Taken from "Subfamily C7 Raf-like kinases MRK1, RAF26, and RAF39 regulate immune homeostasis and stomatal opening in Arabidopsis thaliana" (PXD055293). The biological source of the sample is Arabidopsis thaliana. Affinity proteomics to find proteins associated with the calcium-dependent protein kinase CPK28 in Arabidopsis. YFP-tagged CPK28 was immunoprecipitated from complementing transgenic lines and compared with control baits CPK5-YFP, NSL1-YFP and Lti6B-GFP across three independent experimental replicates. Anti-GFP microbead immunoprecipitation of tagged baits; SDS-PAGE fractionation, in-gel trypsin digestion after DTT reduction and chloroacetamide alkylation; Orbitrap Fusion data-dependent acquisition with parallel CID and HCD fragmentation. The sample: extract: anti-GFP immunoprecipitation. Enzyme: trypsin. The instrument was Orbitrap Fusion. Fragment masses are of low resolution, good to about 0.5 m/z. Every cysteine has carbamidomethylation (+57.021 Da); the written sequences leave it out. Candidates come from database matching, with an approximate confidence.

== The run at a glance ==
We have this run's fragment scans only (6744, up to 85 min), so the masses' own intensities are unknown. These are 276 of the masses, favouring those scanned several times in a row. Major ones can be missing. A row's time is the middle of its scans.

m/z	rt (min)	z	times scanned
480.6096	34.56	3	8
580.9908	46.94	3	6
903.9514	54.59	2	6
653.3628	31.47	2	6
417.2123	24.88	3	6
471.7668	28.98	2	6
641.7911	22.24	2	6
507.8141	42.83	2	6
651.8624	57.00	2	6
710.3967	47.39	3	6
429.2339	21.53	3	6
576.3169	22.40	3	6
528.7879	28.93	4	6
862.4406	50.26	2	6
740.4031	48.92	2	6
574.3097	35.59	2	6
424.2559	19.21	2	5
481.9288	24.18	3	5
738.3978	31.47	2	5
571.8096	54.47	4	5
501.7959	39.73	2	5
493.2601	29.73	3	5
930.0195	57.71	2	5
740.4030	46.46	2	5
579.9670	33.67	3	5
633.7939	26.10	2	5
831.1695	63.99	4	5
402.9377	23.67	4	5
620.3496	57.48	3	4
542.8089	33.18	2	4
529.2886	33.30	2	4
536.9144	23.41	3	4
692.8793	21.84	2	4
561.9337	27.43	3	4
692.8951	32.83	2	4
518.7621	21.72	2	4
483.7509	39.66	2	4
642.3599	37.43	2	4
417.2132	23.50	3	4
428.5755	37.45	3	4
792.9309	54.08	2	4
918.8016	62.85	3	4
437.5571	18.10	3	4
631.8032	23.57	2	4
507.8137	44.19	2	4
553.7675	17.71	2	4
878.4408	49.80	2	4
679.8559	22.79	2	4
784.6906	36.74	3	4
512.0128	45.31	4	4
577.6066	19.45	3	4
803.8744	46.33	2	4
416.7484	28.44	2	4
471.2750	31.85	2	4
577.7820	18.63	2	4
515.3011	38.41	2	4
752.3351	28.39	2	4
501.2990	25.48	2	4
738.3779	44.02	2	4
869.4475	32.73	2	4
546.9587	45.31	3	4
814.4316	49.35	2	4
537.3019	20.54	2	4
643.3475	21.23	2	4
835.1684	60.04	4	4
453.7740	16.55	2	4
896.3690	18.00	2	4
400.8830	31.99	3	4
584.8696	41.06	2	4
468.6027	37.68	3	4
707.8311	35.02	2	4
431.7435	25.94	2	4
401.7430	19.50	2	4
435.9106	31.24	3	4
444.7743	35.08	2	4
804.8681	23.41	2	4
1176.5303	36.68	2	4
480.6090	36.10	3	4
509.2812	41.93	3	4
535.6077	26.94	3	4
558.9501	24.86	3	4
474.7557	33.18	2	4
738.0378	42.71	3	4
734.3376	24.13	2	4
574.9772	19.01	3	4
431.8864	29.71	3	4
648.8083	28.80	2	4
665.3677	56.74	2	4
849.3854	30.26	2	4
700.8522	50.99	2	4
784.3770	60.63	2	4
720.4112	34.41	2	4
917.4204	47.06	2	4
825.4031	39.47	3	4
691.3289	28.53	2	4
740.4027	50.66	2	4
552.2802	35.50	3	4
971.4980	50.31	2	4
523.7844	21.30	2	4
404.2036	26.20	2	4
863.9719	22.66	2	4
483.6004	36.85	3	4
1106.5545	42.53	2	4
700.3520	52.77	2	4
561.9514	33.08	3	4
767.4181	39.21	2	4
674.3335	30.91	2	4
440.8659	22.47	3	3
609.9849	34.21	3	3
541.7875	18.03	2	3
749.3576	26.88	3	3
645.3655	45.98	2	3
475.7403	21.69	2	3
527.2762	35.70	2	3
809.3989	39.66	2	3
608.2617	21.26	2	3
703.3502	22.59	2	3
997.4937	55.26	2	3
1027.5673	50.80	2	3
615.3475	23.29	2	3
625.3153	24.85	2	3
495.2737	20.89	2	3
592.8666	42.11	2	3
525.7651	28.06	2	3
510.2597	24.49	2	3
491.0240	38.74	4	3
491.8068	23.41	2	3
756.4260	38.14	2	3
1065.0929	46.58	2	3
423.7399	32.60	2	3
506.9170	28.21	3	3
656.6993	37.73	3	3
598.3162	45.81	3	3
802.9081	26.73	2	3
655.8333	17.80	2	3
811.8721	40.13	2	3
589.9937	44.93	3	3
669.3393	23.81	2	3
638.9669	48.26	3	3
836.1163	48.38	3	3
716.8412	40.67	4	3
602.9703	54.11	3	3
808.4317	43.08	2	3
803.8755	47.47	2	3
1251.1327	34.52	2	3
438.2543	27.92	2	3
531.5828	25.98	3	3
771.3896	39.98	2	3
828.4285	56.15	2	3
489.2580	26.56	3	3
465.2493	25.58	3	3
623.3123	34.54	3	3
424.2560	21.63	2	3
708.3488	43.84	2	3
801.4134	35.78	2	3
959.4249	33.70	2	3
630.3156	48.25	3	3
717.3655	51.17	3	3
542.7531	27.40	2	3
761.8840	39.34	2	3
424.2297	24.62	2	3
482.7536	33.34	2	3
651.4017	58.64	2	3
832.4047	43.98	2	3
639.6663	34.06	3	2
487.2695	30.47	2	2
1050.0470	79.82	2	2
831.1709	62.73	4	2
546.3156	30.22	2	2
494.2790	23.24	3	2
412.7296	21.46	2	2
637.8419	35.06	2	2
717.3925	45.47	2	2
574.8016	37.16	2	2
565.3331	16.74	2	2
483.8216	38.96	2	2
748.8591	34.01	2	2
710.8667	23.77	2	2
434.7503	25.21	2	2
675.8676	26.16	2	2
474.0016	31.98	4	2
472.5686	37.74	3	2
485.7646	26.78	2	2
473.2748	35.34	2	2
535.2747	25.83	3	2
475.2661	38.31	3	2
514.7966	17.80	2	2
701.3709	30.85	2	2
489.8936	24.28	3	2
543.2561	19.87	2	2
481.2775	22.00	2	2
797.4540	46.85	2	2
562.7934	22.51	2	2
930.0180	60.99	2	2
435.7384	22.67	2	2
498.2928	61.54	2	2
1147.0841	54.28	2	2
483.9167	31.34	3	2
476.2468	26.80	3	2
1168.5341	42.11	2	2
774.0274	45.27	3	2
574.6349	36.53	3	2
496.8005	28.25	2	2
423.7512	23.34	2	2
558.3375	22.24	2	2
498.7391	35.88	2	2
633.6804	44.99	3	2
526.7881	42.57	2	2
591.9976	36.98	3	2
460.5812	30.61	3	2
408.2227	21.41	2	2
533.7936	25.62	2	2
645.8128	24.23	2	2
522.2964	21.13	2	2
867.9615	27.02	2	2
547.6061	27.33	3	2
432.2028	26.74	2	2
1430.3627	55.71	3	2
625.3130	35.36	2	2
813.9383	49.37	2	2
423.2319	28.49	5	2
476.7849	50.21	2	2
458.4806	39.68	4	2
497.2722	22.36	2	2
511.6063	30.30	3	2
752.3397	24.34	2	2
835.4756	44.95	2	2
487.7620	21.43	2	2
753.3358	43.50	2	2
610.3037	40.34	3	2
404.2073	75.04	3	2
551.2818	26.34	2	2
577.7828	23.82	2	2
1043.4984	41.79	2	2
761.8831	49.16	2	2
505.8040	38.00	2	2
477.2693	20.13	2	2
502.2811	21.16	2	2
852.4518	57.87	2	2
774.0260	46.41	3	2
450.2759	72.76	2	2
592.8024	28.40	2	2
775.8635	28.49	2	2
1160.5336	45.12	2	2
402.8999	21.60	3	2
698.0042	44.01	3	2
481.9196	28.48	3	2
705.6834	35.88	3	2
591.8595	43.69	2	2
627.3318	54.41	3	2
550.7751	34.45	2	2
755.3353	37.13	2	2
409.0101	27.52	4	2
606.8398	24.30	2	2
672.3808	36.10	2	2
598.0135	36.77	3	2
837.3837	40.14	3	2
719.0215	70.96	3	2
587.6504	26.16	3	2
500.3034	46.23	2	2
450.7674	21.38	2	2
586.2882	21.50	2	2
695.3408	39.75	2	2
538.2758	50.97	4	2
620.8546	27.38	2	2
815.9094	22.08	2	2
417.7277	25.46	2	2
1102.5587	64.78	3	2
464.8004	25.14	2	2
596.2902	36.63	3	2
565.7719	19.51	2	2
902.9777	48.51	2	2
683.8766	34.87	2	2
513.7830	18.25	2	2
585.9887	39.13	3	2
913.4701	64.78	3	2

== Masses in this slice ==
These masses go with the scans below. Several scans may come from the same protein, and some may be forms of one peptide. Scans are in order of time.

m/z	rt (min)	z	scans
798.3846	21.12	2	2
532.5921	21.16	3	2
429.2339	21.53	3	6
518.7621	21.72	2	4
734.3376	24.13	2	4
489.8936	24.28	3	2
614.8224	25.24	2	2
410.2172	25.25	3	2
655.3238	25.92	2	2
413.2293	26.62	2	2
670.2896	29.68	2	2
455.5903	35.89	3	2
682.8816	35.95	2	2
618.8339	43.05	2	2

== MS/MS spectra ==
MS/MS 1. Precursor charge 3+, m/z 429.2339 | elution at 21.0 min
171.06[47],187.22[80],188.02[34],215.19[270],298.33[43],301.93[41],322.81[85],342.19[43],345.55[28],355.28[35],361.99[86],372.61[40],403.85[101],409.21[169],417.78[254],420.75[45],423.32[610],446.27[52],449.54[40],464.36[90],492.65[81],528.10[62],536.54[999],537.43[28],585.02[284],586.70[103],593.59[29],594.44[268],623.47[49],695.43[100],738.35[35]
Interpreted peaks: 446.27 y4; 464.36 y8^2+; 492.65 y9^2+; 536.54 y10^2+; 215.19 b2; 301.93 b3; 322.81 b6^2+; 420.75 b8^2+; 585.02 y11-18^2+; 187.22 a2; 423.32 parent-18^3+
Best match: VDSGERPVTGLR
ID confidence: firm
Source protein: MACPF domain-containing protein NSL1 (NSL1, Q9SGN6)

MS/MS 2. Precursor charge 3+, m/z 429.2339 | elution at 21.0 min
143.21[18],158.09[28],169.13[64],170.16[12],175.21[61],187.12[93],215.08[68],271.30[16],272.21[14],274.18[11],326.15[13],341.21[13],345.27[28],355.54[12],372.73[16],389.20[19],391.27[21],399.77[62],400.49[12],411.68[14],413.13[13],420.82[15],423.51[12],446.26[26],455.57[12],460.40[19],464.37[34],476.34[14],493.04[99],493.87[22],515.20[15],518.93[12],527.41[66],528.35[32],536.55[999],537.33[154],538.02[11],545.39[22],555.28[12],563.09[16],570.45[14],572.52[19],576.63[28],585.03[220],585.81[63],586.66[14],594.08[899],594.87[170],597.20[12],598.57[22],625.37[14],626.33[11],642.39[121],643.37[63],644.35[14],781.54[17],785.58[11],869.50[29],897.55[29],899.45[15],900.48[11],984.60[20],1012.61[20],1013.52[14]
The same precursor as scan 1 and at about the same time. Shared peaks include that scan's b2, y4, y8^2+, y9^2+ and y10^2+.
Interpreted peaks: 175.21 y1; 345.27 y3; 446.26 y4; 545.39 y5; 642.39 y6; 399.77 y7^2+; 464.37 y8^2+; 984.60 y9; 493.04 y9^2+; 536.55 y10^2+; 594.08 y11^2+; 215.08 b2; 158.09 y1-17; 585.03 y11-18^2+; 187.12 a2; 643.37 y6 isotope
Best match: VDSGERPVTGLR
ID confidence: firm
Source protein: MACPF domain-containing protein NSL1 (NSL1, Q9SGN6)

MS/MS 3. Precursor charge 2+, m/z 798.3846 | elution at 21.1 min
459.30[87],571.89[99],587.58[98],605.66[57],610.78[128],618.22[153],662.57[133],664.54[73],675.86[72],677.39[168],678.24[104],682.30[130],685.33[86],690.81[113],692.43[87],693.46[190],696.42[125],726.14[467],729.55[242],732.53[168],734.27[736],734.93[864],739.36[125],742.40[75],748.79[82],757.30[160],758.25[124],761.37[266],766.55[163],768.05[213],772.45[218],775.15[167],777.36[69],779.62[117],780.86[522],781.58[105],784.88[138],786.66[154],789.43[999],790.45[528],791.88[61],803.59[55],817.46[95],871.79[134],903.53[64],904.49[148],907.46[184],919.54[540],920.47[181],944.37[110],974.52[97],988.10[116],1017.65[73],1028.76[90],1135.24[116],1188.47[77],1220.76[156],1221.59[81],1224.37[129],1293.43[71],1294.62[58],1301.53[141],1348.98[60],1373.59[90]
Interpreted peaks: 605.66 y5; 692.43 y6; 919.54 y8; 1220.76 y10; 734.27 y12^2+; 677.39 b5; 904.49 b7; 1293.43 b11; 1017.65 y9-17; 974.52 b8-17; 1188.47 b10-18; 789.43 parent-18^2+; 920.47 y8 isotope; 1221.59 y10 isotope; 1294.62 b11 isotope
Best match: KSCWDNLSTNSRK
ID confidence: firm
Source protein: MACPF domain-containing protein NSL1 (NSL1, Q9SGN6)

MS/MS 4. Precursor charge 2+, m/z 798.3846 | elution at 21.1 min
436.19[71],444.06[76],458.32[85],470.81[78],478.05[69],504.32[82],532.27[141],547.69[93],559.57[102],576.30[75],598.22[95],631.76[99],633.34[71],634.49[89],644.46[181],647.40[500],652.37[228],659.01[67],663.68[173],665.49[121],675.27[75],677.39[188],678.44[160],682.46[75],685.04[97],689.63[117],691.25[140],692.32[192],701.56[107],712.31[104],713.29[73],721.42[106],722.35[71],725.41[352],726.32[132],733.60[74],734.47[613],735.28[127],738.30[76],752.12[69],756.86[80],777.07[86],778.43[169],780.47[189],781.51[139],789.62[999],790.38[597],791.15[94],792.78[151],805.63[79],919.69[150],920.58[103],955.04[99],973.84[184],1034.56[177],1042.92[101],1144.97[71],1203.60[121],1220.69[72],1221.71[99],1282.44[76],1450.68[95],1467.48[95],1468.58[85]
Same precursor as scan 3 and at about the same time. Recurring here: that scan's b5, y6, y8, y10 and y12^2+.
Interpreted peaks: 504.32 y4; 692.32 y6; 805.63 y7; 919.69 y8; 1034.56 y9; 1220.69 y10; 1467.48 y12; 734.47 y12^2+; 677.39 b5; 647.40 b11^2+; 675.27 y6-17; 1203.60 y10-17; 1450.68 y12-17; 725.41 b12^2+ or y12-18^2+; 789.62 parent-18^2+; 920.58 y8 isotope; 1468.58 y12 isotope
Best match: KSCWDNLSTNSRK
ID confidence: firm
Source protein: MACPF domain-containing protein NSL1 (NSL1, Q9SGN6)

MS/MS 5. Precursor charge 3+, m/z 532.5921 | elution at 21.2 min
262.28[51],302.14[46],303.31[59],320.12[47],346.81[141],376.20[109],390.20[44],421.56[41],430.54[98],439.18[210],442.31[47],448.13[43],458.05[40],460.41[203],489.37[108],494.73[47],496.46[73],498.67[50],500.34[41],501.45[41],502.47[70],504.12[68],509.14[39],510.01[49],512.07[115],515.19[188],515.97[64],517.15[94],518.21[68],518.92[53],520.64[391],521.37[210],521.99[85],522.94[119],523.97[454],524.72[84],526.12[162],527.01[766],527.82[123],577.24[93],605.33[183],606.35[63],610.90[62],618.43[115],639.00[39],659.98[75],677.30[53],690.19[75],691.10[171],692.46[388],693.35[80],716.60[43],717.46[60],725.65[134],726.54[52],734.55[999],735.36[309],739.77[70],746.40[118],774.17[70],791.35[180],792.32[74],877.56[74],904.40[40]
Same neutral mass as scan 3, in a different charge state and at about the same time. Recurring here: that scan's b5, b7, y5, y6 and y12^2+.
Interpreted peaks: 390.20 y3; 605.33 y5; 692.46 y6; 346.81 y6^2+; 460.41 y8^2+; 610.90 y10^2+; 691.10 y11^2+; 734.55 y12^2+; 376.20 b3; 677.30 b5; 791.35 b6; 904.40 b7; 496.46 b8^2+; 725.65 b12^2+ or y12-18^2+; 527.01 parent-18^3+; 606.35 y5 isotope; 693.35 y6 isotope; 792.32 b6 isotope
Best match: KSCWDNLSTNSRK
ID confidence: firm
Source protein: MACPF domain-containing protein NSL1 (NSL1, Q9SGN6)

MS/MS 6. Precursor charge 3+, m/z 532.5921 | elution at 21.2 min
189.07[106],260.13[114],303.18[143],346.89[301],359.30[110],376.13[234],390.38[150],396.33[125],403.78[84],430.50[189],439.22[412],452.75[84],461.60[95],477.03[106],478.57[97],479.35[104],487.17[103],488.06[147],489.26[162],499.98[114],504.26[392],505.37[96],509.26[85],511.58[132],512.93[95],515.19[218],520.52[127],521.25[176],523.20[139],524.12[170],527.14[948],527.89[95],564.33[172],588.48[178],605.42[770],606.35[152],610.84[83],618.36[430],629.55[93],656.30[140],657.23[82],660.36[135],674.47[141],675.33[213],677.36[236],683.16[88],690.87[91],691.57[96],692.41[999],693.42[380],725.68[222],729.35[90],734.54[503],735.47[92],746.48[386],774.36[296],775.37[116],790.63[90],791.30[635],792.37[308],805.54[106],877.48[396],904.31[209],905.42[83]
The same precursor as scan 5 and at about the same time. The peaks in common include that scan's b7, y3, y5, y6, y6^2+, y10^2+, y11^2+ and y12^2+.
Interpreted peaks: 303.18 y2; 390.38 y3; 504.26 y4; 605.42 y5; 692.41 y6; 346.89 y6^2+; 805.54 y7; 610.84 y10^2+; 690.87 y11^2+; 734.54 y12^2+; 376.13 b3; 677.36 b5; 791.30 b6; 396.33 b6^2+; 904.31 b7; 452.75 b7^2+; 487.17 y4-17 or b8-18^2+; 505.37 y4 isotope; 606.35 y5 isotope; 693.42 y6 isotope; 792.37 b6 isotope; 905.42 b7 isotope
Best match: KSCWDNLSTNSRK
ID confidence: firm
Source protein: MACPF domain-containing protein NSL1 (NSL1, Q9SGN6)

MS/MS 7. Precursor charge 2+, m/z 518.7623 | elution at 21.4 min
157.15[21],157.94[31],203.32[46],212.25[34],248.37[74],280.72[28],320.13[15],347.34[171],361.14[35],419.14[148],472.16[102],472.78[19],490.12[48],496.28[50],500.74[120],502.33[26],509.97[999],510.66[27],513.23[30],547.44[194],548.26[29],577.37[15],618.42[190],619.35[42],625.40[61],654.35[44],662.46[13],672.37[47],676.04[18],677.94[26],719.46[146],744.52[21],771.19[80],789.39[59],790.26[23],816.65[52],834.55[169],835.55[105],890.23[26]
Interpreted peaks: 347.34 y3; 547.44 y5; 618.42 y6; 719.46 y7; 834.55 y8; 419.14 b4; 490.12 b5; 577.37 b6; 789.39 b8; 816.65 y8-18; 472.16 b5-18; 672.37 b7-18; 509.97 parent-18^2+; 548.26 y5 isotope; 619.35 y6 isotope; 790.26 b8 isotope; 835.55 y8 isotope
Best match: SDDTASIVTK
ID confidence: firm
Source protein: MACPF domain-containing protein NSL1 (NSL1, Q9SGN6)

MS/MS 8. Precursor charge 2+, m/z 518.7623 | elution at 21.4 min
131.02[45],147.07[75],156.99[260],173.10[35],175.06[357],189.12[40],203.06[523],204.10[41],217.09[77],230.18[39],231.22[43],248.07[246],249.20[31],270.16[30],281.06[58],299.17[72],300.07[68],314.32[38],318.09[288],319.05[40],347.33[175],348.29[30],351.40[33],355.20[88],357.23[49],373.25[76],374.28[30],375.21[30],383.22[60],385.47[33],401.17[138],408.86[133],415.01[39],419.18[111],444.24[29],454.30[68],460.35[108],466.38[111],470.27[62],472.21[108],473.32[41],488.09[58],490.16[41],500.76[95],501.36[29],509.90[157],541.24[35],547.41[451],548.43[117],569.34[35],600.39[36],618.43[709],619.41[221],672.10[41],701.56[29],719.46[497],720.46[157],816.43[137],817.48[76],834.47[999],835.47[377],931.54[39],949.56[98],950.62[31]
Same precursor as scan 7 and at about the same time. The peaks in common include scan 7's b4, b5, y3, y5, y6, y7 and y8.
Interpreted peaks: 147.07 y1; 248.07 y2; 347.33 y3; 460.35 y4; 547.41 y5; 618.43 y6; 719.46 y7; 834.47 y8; 949.56 y9; 203.06 b2; 318.09 b3; 419.18 b4; 490.16 b5; 230.18 y2-18; 231.22 y2-17; 600.39 y6-18; 816.43 y8-18; 408.86 y8-18^2+; 931.54 y9-18; 466.38 y9-18^2+; 401.17 b4-18; 472.21 b5-18; 175.06 a2; 509.90 parent-18^2+; 473.32 b5-18 isotope; 548.43 y5 isotope; 619.41 y6 isotope; 720.46 y7 isotope; 835.47 y8 isotope; 950.62 y9 isotope
Best match: SDDTASIVTK
ID confidence: firm
Source protein: MACPF domain-containing protein NSL1 (NSL1, Q9SGN6)

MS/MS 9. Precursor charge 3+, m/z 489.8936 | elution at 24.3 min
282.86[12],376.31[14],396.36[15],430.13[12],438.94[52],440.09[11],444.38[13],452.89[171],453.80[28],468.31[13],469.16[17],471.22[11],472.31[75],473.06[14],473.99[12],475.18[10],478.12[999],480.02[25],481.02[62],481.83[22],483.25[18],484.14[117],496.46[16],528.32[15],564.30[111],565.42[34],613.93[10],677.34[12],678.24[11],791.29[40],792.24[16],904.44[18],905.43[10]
Interpreted peaks: 564.30 y5; 452.89 b7^2+; 484.14 parent-18^3+; 565.42 y5 isotope
Best match: KSCWDNLSTNSR
ID confidence: firm
Source protein: MACPF domain-containing protein NSL1 (NSL1, Q9SGN6)

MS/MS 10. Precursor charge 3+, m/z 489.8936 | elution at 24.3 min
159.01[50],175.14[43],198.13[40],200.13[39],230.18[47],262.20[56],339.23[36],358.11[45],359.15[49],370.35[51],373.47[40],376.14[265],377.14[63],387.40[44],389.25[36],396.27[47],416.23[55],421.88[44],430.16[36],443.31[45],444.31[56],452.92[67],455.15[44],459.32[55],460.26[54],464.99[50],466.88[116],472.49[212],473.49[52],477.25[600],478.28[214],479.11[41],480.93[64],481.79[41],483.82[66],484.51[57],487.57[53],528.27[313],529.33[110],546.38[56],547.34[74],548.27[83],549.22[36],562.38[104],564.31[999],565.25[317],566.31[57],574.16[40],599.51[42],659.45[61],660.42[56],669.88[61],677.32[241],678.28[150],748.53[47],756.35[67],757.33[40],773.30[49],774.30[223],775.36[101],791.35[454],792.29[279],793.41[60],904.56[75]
Compared with scan 5, this peptide measures about 128.10 Da lighter. Shared peaks include that scan's b7. Shifted by that mass: that scan's y3 to 262.20 (y2 here), y5 to 477.25 (y4 here), y6 to 564.31 (y5 here).
Interpreted peaks: 175.14 y1; 262.20 y2; 477.25 y4; 564.31 y5; 562.38 b4; 904.56 b7; 198.13 b2-18; 376.14 y3 or b3; 677.32 b5 or y6; 774.30 y7-17 or b6-17; 791.35 y7 or b6; 159.01 immonium W; 478.28 y4 isotope; 565.25 y5 isotope
Best match: KSCWDNLSTNSR
ID confidence: firm
Source protein: MACPF domain-containing protein NSL1 (NSL1, Q9SGN6)

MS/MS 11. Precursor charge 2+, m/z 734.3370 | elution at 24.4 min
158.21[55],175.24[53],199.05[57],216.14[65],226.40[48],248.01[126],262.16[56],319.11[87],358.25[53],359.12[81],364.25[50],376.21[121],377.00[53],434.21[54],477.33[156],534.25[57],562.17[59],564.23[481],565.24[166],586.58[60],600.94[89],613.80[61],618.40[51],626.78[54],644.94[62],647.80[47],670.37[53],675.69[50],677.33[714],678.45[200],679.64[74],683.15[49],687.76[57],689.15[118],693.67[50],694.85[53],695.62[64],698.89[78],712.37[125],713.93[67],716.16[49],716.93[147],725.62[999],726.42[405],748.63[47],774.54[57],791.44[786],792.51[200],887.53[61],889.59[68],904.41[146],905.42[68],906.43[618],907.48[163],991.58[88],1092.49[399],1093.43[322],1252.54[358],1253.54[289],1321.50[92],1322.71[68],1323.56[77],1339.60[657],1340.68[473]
The same neutral mass as scan 10, in a different charge state and at about the same time. Shared peaks include that scan's b4, b7, y1, y2, y4 and y5.
Interpreted peaks: 175.24 y1; 262.16 y2; 477.33 y4; 564.23 y5; 791.44 y7; 906.43 y8; 1092.49 y9; 1252.54 y10; 626.78 y10^2+; 1339.60 y11; 670.37 y11^2+; 216.14 b2; 562.17 b4; 904.41 b7; 991.58 b8; 158.21 y1-17; 1321.50 y11-18; 199.05 b2-17; 359.12 b3-17; 887.53 b7-17; 534.25 a4; 376.21 y3 or b3; 677.33 y6 or b5; 725.62 parent-18^2+; 565.24 y5 isotope; 792.51 y7 isotope; 905.42 b7 isotope; 907.48 y8 isotope; 1093.43 y9 isotope; 1253.54 y10 isotope; 1340.68 y11 isotope
Best match: KSCWDNLSTNSR
ID confidence: firm
Source protein: MACPF domain-containing protein NSL1 (NSL1, Q9SGN6)

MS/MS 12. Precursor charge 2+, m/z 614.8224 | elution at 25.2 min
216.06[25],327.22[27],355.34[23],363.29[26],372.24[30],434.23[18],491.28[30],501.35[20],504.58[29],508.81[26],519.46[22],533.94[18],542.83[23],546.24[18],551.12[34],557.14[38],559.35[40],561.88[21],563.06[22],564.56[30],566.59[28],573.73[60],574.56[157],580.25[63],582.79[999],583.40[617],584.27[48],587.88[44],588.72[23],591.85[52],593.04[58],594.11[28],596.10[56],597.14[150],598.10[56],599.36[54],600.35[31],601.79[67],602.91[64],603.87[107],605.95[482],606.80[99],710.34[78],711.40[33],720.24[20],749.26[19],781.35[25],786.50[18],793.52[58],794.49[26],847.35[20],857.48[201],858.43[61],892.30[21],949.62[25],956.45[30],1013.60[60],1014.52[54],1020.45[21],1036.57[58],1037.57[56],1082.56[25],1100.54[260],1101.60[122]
Interpreted peaks: 363.29 y3; 710.34 y6; 857.48 y7; 956.45 y8; 1013.60 y9; 1100.54 y10; 372.24 b4; 519.46 b5; 1082.56 y10-18; 355.34 b4-17; 501.35 b5-18; 1036.57 b10-18; 491.28 a5; 605.95 parent-18^2+; 711.40 y6 isotope; 858.43 y7 isotope; 1101.60 y10 isotope
Best match: KSGVFSM(ox)ISTR
ID confidence: firm
Source protein: MACPF domain-containing protein NSL1 (NSL1, Q9SGN6)

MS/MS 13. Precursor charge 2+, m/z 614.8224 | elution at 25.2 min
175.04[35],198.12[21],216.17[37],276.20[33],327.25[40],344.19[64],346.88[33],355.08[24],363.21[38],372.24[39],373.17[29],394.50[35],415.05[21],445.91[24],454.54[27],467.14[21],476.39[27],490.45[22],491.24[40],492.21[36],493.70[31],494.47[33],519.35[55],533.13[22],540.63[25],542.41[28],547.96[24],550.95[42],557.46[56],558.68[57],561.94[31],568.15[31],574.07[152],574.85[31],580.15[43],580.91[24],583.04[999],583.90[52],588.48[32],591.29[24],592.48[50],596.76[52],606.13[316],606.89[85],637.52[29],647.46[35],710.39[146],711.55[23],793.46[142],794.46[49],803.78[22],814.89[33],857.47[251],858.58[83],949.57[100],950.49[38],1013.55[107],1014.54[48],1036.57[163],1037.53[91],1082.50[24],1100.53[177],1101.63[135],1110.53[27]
Same precursor as scan 12 and at about the same time. The peaks in common include that scan's b4, b5, y3, y6, y7, y9 and y10.
Interpreted peaks: 175.04 y1; 276.20 y2; 363.21 y3; 476.39 y4; 710.39 y6; 857.47 y7; 1013.55 y9; 1100.53 y10; 216.17 b2; 372.24 b4; 519.35 b5; 1082.50 y10-18; 198.12 b2-18; 1036.57 b10-18; 344.19 a4; 606.13 parent-18^2+; 711.55 y6 isotope; 858.58 y7 isotope; 1014.54 y9 isotope; 1101.63 y10 isotope
Best match: KSGVFSM(ox)ISTR
ID confidence: firm
Source protein: MACPF domain-containing protein NSL1 (NSL1, Q9SGN6)

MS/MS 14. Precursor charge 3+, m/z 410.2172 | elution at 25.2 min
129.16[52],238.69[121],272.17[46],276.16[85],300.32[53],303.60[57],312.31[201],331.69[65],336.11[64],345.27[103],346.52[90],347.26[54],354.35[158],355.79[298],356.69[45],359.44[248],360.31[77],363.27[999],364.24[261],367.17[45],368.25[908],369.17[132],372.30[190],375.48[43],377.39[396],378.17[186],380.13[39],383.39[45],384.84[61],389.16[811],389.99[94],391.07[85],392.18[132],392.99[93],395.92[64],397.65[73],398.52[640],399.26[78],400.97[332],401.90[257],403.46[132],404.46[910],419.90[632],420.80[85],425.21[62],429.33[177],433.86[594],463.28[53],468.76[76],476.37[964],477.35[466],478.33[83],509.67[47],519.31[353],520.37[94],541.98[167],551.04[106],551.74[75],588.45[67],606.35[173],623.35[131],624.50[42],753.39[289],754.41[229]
The same neutral mass as scan 12, at another charge and at about the same time. The peaks in common include that scan's b4, b5 and y3.
Interpreted peaks: 276.16 y2; 363.27 y3; 476.37 y4; 238.69 y4^2+; 623.35 y5; 312.31 y5^2+; 355.79 y6^2+; 429.33 y7^2+; 551.04 y10^2+; 372.30 b4; 519.31 b5; 606.35 b6; 753.39 b7; 377.39 b7^2+; 433.86 b8^2+; 345.27 y3-18; 541.98 y10-18^2+; 354.35 b4-18; 588.45 b6-18; 368.25 b7-18^2+; 404.46 parent-18^3+; 364.24 y3 isotope; 520.37 b5 isotope; 624.50 y5 isotope
Best match: KSGVFSM(ox)ISTR
ID confidence: firm
Source protein: MACPF domain-containing protein NSL1 (NSL1, Q9SGN6)

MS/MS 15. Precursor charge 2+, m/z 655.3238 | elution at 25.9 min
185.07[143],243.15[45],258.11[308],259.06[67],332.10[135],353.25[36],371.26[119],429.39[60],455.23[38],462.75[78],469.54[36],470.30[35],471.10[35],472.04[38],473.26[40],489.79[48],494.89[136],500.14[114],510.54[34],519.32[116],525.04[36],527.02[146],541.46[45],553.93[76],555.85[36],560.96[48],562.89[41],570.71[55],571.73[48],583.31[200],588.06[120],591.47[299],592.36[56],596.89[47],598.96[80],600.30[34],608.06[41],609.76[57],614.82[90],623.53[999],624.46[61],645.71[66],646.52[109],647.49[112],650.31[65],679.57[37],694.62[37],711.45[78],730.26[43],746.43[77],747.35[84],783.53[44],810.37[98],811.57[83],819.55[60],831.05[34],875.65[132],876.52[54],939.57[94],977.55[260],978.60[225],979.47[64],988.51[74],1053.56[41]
Interpreted peaks: 583.31 y5; 711.45 y6; 810.37 y7; 939.57 y8; 527.02 y9^2+; 258.11 b2; 371.26 b3; 500.14 b4; 988.51 b9; 494.89 b9^2+; 353.25 b3-18; 646.52 parent-18^2+
Best match: AWLEVKGM(ox)GM(ox)R
ID confidence: firm
Source protein: MACPF domain-containing protein NSL1 (NSL1, Q9SGN6)

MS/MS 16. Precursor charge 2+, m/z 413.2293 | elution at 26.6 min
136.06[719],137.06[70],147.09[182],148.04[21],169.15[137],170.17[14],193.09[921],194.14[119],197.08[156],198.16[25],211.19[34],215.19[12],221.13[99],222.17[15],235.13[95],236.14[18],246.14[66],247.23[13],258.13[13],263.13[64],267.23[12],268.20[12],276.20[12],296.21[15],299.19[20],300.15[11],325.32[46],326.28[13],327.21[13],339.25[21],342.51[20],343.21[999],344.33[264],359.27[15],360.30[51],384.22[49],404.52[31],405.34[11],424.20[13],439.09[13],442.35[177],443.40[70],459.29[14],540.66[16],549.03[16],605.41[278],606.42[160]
Interpreted peaks: 147.09 y1; 246.14 y2; 343.21 y3; 442.35 y4; 605.41 y5; 221.13 b2; 384.22 b3; 325.32 y3-18; 193.09 a2; 136.06 immonium Y; 443.40 y4 isotope
Best match: GYYVPVK
ID confidence: firm
Source protein: MACPF domain-containing protein NSL1 (NSL1, Q9SGN6)

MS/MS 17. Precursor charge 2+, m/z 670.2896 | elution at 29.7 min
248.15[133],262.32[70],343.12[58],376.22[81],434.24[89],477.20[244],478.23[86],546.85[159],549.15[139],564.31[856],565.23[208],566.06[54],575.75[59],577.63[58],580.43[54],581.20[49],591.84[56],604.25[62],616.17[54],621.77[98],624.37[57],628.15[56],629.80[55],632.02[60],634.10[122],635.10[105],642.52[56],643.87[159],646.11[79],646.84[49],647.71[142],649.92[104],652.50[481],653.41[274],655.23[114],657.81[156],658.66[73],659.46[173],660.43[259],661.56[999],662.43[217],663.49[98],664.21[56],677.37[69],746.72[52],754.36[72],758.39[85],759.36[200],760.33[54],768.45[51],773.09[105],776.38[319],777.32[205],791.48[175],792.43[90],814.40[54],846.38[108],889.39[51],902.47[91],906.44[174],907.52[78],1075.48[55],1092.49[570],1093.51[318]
Against scan 10, this peptide measures about 128.09 Da lighter. Shared peaks include scan 10's y2, y4 and y5. Shifted by that mass: scan 10's b4 to 434.24 (b3 here), b7 to 776.38 (b6 here).
Interpreted peaks: 262.32 y2; 376.22 y3; 477.20 y4; 564.31 y5; 677.37 y6; 791.48 y7; 906.44 y8; 1092.49 y9; 546.85 y9^2+; 248.15 b2; 434.24 b3; 549.15 b4; 776.38 b6; 889.39 y8-17; 1075.48 y9-17; 758.39 b6-18; 759.36 b6-17; 846.38 b7-17; 661.56 parent-18^2+; 478.23 y4 isotope; 565.23 y5 isotope; 760.33 b6-17 isotope; 777.32 b6 isotope; 792.43 y7 isotope; 907.52 y8 isotope; 1093.51 y9 isotope
Best match: SCWDNLSTNSR
ID confidence: firm
Source protein: MACPF domain-containing protein NSL1 (NSL1, Q9SGN6)

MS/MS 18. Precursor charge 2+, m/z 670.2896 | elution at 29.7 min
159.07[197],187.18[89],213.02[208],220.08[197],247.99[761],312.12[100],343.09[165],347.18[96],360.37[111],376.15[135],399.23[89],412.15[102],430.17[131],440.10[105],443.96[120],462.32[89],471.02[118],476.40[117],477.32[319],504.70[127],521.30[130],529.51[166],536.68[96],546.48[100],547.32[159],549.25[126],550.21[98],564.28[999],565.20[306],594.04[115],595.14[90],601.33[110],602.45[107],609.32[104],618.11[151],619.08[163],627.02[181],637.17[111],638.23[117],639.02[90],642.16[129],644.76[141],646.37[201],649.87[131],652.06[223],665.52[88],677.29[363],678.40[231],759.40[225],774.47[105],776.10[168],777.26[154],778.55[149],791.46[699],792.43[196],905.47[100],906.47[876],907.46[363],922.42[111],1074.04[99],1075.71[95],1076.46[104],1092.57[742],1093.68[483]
Same precursor as scan 17 and at about the same time. Recurring here: scan 17's b4, y3, y4, y5, y6, y7, y8 and y9.
Interpreted peaks: 376.15 y3; 477.32 y4; 564.28 y5; 677.29 y6; 791.46 y7; 906.47 y8; 1092.57 y9; 627.02 y10^2+; 247.99 b2; 549.25 b4; 759.40 b6-17; 220.08 a2; 521.30 a4; 159.07 immonium W; 565.20 y5 isotope; 792.43 y7 isotope; 907.46 y8 isotope; 1093.68 y9 isotope
Best match: SCWDNLSTNSR
ID confidence: firm
Source protein: MACPF domain-containing protein NSL1 (NSL1, Q9SGN6)

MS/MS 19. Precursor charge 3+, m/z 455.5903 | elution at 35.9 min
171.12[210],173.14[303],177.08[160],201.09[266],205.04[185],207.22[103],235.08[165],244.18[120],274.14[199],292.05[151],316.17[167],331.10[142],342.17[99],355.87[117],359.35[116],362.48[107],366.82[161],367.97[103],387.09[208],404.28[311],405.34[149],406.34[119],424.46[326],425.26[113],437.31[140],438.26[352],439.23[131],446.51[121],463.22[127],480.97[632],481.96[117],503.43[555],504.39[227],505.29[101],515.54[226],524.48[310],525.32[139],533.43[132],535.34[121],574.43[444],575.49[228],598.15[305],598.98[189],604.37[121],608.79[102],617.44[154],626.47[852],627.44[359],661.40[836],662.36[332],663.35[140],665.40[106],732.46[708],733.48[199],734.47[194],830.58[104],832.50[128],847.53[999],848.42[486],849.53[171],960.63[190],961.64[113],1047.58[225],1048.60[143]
Interpreted peaks: 404.28 y3; 503.43 y4; 574.43 y5; 661.40 y6; 732.46 y7; 366.82 y7^2+; 847.53 y8; 424.46 y8^2+; 960.63 y9; 480.97 y9^2+; 1047.58 y10; 524.48 y10^2+; 598.15 y11^2+; 626.47 y12^2+; 171.12 b2; 504.39 y4 isotope; 662.36 y6 isotope; 733.48 y7 isotope; 848.42 y8 isotope; 961.64 y9 isotope; 1048.60 y10 isotope
Best match: LGFSLDASAVTRK
ID confidence: firm
Source protein: MACPF domain-containing protein NSL1 (NSL1, Q9SGN6)

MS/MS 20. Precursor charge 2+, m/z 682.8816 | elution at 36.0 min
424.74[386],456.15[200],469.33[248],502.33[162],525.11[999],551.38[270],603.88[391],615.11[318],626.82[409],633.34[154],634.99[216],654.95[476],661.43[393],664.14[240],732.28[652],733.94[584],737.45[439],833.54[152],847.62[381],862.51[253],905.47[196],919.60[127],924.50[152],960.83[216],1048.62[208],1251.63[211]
Same neutral mass as scan 19, at another charge and at about the same time. The peaks in common include scan 19's y6, y7, y8, y9 and y12^2+.
Interpreted peaks: 661.43 y6; 732.28 y7; 847.62 y8; 960.83 y9; 1251.63 y12; 626.82 y12^2+; 633.34 b6; 862.51 b9
Best match: LGFSLDASAVTRK
ID confidence: firm
Source protein: MACPF domain-containing protein NSL1 (NSL1, Q9SGN6)

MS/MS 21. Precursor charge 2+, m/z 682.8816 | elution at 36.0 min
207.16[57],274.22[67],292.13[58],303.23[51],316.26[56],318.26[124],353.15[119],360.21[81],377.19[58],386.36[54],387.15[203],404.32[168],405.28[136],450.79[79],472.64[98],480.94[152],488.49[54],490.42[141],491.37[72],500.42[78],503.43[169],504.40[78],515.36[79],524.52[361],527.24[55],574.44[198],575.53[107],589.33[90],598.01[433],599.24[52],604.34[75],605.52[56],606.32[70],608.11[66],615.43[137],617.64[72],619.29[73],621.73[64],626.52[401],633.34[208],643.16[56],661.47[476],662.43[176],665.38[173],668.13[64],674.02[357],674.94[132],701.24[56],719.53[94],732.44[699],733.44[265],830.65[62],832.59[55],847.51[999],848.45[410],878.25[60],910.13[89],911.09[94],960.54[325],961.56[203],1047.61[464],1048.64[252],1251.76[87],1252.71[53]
The same precursor as scan 20 and at about the same time. The peaks in common include that scan's b6, y6, y7, y8, y9, y12 and y12^2+.
Interpreted peaks: 303.23 y2; 404.32 y3; 503.43 y4; 574.44 y5; 661.47 y6; 732.44 y7; 847.51 y8; 960.54 y9; 480.94 y9^2+; 1047.61 y10; 524.52 y10^2+; 598.01 y11^2+; 1251.76 y12; 626.52 y12^2+; 318.26 b3; 405.28 b4; 633.34 b6; 961.56 b10; 386.36 y3-18; 515.36 y10-18^2+; 500.42 b5-18; 615.43 b6-18; 377.19 a4; 490.42 a5; 387.15 b4-18 or y3-17; 674.02 parent-18^2+; 504.40 y4 isotope; 662.43 y6 isotope; 733.44 y7 isotope; 848.45 y8 isotope; 1048.64 y10 isotope; 1252.71 y12 isotope
Best match: LGFSLDASAVTRK
ID confidence: firm
Source protein: MACPF domain-containing protein NSL1 (NSL1, Q9SGN6)

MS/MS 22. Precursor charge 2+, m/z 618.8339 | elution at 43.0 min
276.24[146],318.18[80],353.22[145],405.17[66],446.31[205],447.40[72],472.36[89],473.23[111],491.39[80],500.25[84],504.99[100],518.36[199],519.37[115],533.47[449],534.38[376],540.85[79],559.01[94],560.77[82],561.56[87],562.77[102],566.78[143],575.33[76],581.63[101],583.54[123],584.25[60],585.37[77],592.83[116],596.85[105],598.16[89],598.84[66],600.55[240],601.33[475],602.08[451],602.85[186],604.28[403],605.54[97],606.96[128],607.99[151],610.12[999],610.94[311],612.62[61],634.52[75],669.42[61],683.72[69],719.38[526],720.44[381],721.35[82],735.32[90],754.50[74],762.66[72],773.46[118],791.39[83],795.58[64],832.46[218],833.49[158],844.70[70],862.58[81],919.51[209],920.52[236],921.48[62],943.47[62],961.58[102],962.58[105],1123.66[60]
Relative to scan 20, this peptide measures about 128.10 Da lighter. Shared peaks include scan 20's b9. Moved by the same mass: that scan's y6 to 533.47 (y5 here), y7 to 604.28 (y6 here), y8 to 719.38 (y7 here), y9 to 832.46 (y8 here), y12 to 1123.66 (y11 here).
Interpreted peaks: 276.24 y2; 446.31 y4; 533.47 y5; 604.28 y6; 719.38 y7; 832.46 y8; 919.51 y9; 1123.66 y11; 318.18 b3; 405.17 b4; 518.36 b5; 791.39 b8; 862.58 b9; 961.58 b10; 500.25 b5-18; 773.46 b8-18; 943.47 b10-18; 610.12 parent-18^2+; 447.40 y4 isotope
Best match: LGFSLDASAVTR
ID confidence: firm
Source protein: MACPF domain-containing protein NSL1 (NSL1, Q9SGN6)

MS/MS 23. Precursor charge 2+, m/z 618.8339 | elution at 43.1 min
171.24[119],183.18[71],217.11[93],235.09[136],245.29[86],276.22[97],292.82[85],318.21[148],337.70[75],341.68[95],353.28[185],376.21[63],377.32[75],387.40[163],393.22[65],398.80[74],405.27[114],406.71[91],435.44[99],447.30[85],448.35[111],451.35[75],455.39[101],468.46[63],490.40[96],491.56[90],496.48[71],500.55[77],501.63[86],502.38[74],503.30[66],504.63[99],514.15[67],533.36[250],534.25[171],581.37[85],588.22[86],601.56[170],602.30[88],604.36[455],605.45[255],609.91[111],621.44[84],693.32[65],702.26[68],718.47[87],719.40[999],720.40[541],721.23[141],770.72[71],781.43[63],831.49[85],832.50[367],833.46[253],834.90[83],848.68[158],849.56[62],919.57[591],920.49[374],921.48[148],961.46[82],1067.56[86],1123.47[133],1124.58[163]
Same precursor as scan 22 and at about the same time. Recurring here: scan 22's b4, b10, y2, y5, y6, y7, y8 and y9.
Interpreted peaks: 276.22 y2; 533.36 y5; 604.36 y6; 719.40 y7; 832.50 y8; 919.57 y9; 171.24 b2; 318.21 b3; 405.27 b4; 961.46 b10; 451.35 y9-18^2+; 377.32 a4; 490.40 a5; 609.91 parent-18^2+; 720.40 y7 isotope; 833.46 y8 isotope; 920.49 y9 isotope
Best match: LGFSLDASAVTR
ID confidence: firm
Source protein: MACPF domain-containing protein NSL1 (NSL1, Q9SGN6)

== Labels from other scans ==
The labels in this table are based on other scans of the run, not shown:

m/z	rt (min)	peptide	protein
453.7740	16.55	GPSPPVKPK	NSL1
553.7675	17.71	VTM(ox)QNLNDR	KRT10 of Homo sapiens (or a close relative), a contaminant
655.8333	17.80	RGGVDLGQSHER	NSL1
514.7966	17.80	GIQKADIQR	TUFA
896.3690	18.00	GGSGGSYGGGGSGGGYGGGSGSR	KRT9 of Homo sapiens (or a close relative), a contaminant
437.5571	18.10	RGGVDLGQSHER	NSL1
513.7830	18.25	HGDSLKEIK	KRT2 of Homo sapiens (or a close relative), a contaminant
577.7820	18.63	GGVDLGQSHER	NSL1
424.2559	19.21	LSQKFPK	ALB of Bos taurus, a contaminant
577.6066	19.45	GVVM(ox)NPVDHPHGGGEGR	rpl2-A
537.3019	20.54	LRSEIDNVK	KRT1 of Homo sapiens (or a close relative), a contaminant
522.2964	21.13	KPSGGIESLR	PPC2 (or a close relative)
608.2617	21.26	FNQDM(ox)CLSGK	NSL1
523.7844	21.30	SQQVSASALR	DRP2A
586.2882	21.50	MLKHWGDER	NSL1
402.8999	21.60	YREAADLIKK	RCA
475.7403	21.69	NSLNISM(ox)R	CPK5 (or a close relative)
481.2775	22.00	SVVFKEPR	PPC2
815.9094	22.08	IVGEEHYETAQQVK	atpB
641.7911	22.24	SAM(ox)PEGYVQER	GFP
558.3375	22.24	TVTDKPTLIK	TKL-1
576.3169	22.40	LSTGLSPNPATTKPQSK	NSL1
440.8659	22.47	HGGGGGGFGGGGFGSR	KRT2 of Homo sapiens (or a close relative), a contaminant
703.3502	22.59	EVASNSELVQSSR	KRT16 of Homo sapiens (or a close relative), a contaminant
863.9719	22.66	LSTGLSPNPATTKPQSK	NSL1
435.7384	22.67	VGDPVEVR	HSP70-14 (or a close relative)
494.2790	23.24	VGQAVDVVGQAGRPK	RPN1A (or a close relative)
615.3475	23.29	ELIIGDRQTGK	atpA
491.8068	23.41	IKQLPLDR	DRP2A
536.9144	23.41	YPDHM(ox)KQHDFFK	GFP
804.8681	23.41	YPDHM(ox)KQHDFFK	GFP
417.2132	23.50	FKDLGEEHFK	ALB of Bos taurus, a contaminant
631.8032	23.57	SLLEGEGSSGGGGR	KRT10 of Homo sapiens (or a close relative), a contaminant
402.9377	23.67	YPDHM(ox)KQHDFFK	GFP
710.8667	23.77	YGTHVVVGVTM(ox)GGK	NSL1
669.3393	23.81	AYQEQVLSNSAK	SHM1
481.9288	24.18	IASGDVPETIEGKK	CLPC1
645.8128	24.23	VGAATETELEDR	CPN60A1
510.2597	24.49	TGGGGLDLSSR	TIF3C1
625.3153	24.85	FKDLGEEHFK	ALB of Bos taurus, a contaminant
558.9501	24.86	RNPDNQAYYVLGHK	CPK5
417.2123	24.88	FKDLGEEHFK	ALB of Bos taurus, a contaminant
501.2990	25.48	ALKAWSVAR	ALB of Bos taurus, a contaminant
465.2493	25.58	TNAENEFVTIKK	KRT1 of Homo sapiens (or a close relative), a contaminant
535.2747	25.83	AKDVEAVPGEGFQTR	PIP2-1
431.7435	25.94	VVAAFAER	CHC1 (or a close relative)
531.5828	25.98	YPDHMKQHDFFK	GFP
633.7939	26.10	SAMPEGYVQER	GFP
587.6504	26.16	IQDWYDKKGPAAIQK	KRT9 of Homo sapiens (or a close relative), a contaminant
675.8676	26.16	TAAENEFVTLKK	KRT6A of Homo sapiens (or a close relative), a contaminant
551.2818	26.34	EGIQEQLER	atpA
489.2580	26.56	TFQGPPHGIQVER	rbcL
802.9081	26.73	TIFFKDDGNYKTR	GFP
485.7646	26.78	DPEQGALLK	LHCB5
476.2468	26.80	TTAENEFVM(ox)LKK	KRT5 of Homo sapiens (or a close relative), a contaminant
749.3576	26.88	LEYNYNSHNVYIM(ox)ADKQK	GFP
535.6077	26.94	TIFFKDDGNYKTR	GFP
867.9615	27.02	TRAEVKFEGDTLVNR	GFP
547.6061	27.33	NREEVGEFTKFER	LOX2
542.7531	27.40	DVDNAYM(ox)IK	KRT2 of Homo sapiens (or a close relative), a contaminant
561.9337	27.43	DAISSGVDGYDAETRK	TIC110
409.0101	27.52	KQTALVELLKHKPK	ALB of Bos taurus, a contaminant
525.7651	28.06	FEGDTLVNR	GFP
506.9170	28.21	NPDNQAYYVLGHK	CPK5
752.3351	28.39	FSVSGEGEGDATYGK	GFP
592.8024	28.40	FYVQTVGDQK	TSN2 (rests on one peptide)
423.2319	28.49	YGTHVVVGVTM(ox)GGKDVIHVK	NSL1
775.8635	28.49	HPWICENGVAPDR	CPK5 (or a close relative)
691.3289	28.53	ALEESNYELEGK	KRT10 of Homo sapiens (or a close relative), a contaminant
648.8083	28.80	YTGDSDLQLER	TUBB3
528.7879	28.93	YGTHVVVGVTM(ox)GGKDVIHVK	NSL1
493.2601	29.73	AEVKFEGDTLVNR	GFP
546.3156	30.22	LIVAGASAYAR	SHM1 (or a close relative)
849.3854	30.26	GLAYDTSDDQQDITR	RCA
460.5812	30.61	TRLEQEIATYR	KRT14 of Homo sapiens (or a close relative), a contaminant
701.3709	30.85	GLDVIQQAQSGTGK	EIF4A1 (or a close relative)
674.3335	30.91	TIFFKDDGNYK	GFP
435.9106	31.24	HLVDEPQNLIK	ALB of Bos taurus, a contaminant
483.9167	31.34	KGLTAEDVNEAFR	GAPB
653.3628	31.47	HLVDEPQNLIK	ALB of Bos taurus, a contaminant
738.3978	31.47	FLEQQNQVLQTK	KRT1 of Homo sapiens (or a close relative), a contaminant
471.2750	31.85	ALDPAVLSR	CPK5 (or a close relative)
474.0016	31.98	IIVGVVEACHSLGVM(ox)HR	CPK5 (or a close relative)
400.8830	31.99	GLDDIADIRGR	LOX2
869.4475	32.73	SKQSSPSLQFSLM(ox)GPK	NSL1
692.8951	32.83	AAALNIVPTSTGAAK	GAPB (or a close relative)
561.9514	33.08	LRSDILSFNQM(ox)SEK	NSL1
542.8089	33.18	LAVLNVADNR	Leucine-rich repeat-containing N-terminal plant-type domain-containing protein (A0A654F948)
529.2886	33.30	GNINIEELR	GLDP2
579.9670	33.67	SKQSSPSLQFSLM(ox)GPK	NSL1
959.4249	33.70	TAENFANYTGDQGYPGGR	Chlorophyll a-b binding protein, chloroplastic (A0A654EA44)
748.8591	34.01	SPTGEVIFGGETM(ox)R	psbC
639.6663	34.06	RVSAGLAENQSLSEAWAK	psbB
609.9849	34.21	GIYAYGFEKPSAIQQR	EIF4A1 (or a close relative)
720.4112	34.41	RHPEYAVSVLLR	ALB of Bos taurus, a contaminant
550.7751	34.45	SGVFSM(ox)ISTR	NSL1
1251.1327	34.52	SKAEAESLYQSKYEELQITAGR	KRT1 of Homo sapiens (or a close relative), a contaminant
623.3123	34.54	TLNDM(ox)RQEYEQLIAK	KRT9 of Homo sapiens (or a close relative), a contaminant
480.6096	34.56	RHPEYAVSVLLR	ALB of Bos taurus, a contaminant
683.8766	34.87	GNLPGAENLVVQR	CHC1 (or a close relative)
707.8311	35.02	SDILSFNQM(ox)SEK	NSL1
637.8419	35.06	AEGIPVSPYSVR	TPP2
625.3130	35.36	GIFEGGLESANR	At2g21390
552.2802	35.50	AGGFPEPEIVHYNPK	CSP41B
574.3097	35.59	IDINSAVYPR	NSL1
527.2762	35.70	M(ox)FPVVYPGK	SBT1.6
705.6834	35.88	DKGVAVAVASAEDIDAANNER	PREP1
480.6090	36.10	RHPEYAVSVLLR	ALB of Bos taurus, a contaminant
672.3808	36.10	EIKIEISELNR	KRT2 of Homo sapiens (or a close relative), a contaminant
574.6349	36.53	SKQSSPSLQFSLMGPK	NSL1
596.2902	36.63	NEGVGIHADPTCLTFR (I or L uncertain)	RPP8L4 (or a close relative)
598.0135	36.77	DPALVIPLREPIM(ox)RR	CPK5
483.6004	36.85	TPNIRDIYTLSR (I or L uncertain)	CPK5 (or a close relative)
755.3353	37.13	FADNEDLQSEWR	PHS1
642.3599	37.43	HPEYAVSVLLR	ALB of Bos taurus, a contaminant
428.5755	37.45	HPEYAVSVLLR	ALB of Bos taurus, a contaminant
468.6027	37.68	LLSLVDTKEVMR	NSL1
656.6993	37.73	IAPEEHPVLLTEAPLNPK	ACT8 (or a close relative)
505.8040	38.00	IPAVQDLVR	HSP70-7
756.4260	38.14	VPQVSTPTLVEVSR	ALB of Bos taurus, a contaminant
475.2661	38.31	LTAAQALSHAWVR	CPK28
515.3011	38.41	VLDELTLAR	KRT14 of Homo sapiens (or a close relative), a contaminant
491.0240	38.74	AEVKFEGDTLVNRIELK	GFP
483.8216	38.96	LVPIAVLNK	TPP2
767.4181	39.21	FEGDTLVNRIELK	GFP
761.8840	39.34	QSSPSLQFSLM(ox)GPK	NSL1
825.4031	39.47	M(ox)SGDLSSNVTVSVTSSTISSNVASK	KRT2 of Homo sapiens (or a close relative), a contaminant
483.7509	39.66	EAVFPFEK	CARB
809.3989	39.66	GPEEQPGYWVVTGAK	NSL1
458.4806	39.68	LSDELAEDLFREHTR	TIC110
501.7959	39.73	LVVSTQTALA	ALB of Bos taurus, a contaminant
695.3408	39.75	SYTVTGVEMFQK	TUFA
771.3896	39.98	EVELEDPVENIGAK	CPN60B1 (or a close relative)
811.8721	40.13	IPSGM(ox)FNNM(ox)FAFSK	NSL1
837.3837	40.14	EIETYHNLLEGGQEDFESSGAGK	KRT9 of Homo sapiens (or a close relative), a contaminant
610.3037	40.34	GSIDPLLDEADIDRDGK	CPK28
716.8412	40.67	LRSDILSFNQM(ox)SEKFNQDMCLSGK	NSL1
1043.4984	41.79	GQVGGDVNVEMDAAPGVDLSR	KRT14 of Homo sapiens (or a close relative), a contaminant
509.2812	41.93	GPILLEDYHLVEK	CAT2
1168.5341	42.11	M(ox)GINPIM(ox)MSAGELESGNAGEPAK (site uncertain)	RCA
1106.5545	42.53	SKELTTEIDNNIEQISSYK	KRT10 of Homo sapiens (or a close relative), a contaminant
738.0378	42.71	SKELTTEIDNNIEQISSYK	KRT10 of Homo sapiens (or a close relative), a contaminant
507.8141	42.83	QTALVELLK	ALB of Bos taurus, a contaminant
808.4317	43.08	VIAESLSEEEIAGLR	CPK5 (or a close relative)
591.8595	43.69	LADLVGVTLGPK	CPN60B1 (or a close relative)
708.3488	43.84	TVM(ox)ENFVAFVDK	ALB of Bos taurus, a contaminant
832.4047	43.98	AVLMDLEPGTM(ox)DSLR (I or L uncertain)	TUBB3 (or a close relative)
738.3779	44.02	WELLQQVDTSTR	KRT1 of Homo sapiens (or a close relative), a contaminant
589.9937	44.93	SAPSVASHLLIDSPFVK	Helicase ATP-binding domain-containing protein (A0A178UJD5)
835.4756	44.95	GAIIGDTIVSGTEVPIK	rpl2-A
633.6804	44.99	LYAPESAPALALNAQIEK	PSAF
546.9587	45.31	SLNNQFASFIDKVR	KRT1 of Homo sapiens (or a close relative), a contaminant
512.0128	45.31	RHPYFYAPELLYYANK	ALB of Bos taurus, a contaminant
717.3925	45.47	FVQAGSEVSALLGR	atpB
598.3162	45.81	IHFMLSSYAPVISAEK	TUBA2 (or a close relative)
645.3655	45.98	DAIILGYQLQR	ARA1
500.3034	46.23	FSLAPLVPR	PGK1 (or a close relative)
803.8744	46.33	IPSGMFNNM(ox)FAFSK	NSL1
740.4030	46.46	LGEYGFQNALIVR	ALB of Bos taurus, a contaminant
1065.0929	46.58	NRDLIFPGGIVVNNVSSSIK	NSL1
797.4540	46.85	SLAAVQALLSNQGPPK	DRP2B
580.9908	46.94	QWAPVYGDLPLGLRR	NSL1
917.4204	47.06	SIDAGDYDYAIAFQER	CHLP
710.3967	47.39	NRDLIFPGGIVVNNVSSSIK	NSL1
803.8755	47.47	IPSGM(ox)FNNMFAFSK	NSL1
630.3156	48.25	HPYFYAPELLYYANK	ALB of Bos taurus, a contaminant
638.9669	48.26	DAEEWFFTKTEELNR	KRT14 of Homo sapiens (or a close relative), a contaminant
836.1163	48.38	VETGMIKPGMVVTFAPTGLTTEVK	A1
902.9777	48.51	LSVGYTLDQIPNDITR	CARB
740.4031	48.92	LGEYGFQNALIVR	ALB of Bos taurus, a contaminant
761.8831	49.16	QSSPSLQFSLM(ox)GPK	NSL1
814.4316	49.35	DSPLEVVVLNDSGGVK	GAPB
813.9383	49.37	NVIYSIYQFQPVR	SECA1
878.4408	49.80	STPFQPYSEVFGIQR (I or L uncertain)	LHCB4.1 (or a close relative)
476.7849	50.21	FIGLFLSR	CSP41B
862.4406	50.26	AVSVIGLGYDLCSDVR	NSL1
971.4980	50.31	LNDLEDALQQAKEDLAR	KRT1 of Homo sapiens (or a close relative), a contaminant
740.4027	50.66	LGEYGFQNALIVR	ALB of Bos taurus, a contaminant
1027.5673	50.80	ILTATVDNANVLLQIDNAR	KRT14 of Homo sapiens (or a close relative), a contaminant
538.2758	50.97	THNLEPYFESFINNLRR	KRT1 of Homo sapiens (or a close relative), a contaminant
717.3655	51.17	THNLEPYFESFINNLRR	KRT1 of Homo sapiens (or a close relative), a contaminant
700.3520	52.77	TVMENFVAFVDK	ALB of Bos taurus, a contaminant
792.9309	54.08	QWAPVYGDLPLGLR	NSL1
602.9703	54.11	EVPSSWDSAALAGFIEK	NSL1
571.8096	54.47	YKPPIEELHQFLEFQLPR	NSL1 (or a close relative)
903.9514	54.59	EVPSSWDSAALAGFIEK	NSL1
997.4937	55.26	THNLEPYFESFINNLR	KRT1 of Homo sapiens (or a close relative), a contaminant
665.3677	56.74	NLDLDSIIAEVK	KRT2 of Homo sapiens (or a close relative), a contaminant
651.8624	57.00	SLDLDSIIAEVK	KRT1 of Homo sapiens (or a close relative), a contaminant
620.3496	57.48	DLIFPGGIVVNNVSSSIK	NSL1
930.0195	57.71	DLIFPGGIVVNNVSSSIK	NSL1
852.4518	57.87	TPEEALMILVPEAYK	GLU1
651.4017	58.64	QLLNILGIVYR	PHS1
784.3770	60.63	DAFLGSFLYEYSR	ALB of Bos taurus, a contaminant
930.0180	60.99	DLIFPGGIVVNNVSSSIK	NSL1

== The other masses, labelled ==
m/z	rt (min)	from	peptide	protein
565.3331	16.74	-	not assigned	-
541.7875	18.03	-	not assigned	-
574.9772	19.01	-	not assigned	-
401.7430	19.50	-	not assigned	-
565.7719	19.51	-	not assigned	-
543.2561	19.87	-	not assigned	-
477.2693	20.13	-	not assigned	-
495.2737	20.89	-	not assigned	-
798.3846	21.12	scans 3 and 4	KSCWDNLSTNSRK	NSL1
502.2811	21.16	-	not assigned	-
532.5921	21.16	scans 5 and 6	KSCWDNLSTNSRK	NSL1
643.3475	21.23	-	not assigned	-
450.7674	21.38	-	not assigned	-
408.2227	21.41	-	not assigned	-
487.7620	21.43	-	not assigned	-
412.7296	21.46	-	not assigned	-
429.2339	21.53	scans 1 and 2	VDSGERPVTGLR	NSL1
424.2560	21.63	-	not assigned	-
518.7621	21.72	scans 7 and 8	SDDTASIVTK	NSL1
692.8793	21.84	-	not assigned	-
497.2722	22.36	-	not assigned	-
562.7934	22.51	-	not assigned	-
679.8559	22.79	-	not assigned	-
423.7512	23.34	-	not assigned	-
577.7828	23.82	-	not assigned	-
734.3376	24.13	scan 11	KSCWDNLSTNSR	NSL1
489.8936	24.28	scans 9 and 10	KSCWDNLSTNSR	NSL1
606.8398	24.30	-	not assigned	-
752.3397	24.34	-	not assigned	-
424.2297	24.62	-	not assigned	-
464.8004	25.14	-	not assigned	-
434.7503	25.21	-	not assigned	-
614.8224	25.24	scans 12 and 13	KSGVFSM(ox)ISTR	NSL1
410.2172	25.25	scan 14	KSGVFSM(ox)ISTR	NSL1
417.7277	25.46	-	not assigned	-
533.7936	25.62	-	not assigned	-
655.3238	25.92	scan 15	AWLEVKGM(ox)GM(ox)R	NSL1
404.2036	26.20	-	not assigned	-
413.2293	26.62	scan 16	GYYVPVK	NSL1
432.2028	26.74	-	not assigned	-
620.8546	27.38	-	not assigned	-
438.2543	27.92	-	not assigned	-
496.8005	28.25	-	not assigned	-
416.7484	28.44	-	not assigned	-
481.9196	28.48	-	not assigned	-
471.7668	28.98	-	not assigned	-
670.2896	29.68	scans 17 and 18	SCWDNLSTNSR	NSL1
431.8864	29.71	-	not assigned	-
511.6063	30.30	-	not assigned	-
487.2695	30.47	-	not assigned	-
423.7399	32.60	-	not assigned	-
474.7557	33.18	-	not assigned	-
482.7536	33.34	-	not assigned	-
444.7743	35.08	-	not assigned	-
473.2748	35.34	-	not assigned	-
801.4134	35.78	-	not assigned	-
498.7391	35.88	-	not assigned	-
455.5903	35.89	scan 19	LGFSLDASAVTRK	NSL1
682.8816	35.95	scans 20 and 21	LGFSLDASAVTRK	NSL1
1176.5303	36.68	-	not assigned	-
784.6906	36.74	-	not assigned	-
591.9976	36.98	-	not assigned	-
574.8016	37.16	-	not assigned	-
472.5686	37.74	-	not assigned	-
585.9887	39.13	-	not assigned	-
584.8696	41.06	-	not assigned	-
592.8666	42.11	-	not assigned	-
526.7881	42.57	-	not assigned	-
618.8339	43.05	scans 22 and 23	LGFSLDASAVTR	NSL1
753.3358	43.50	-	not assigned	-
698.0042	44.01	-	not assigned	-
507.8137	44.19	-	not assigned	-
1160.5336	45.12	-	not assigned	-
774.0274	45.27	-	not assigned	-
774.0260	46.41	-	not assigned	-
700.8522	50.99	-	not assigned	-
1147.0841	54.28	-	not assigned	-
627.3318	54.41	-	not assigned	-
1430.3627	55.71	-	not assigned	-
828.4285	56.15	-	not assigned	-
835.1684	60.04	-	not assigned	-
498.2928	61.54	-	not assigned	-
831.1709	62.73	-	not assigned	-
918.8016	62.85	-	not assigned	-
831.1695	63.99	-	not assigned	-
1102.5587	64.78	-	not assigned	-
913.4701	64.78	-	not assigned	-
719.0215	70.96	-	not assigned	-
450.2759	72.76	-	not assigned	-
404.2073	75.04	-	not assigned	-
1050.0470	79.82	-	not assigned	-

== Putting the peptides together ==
- Scans 1, 2, 3, 4, 5, 6, 7, 8, 9, 10, 11, 12, 13, 14, 15, 16, 17, 18, 19, 20, 21, 22 and 23: 10 peptides of MACPF domain-containing protein NSL1 (NSL1, Q9SGN6). These scans cover residues 383-394, 437-443, 462-482 and 489-523 of its 612 residues.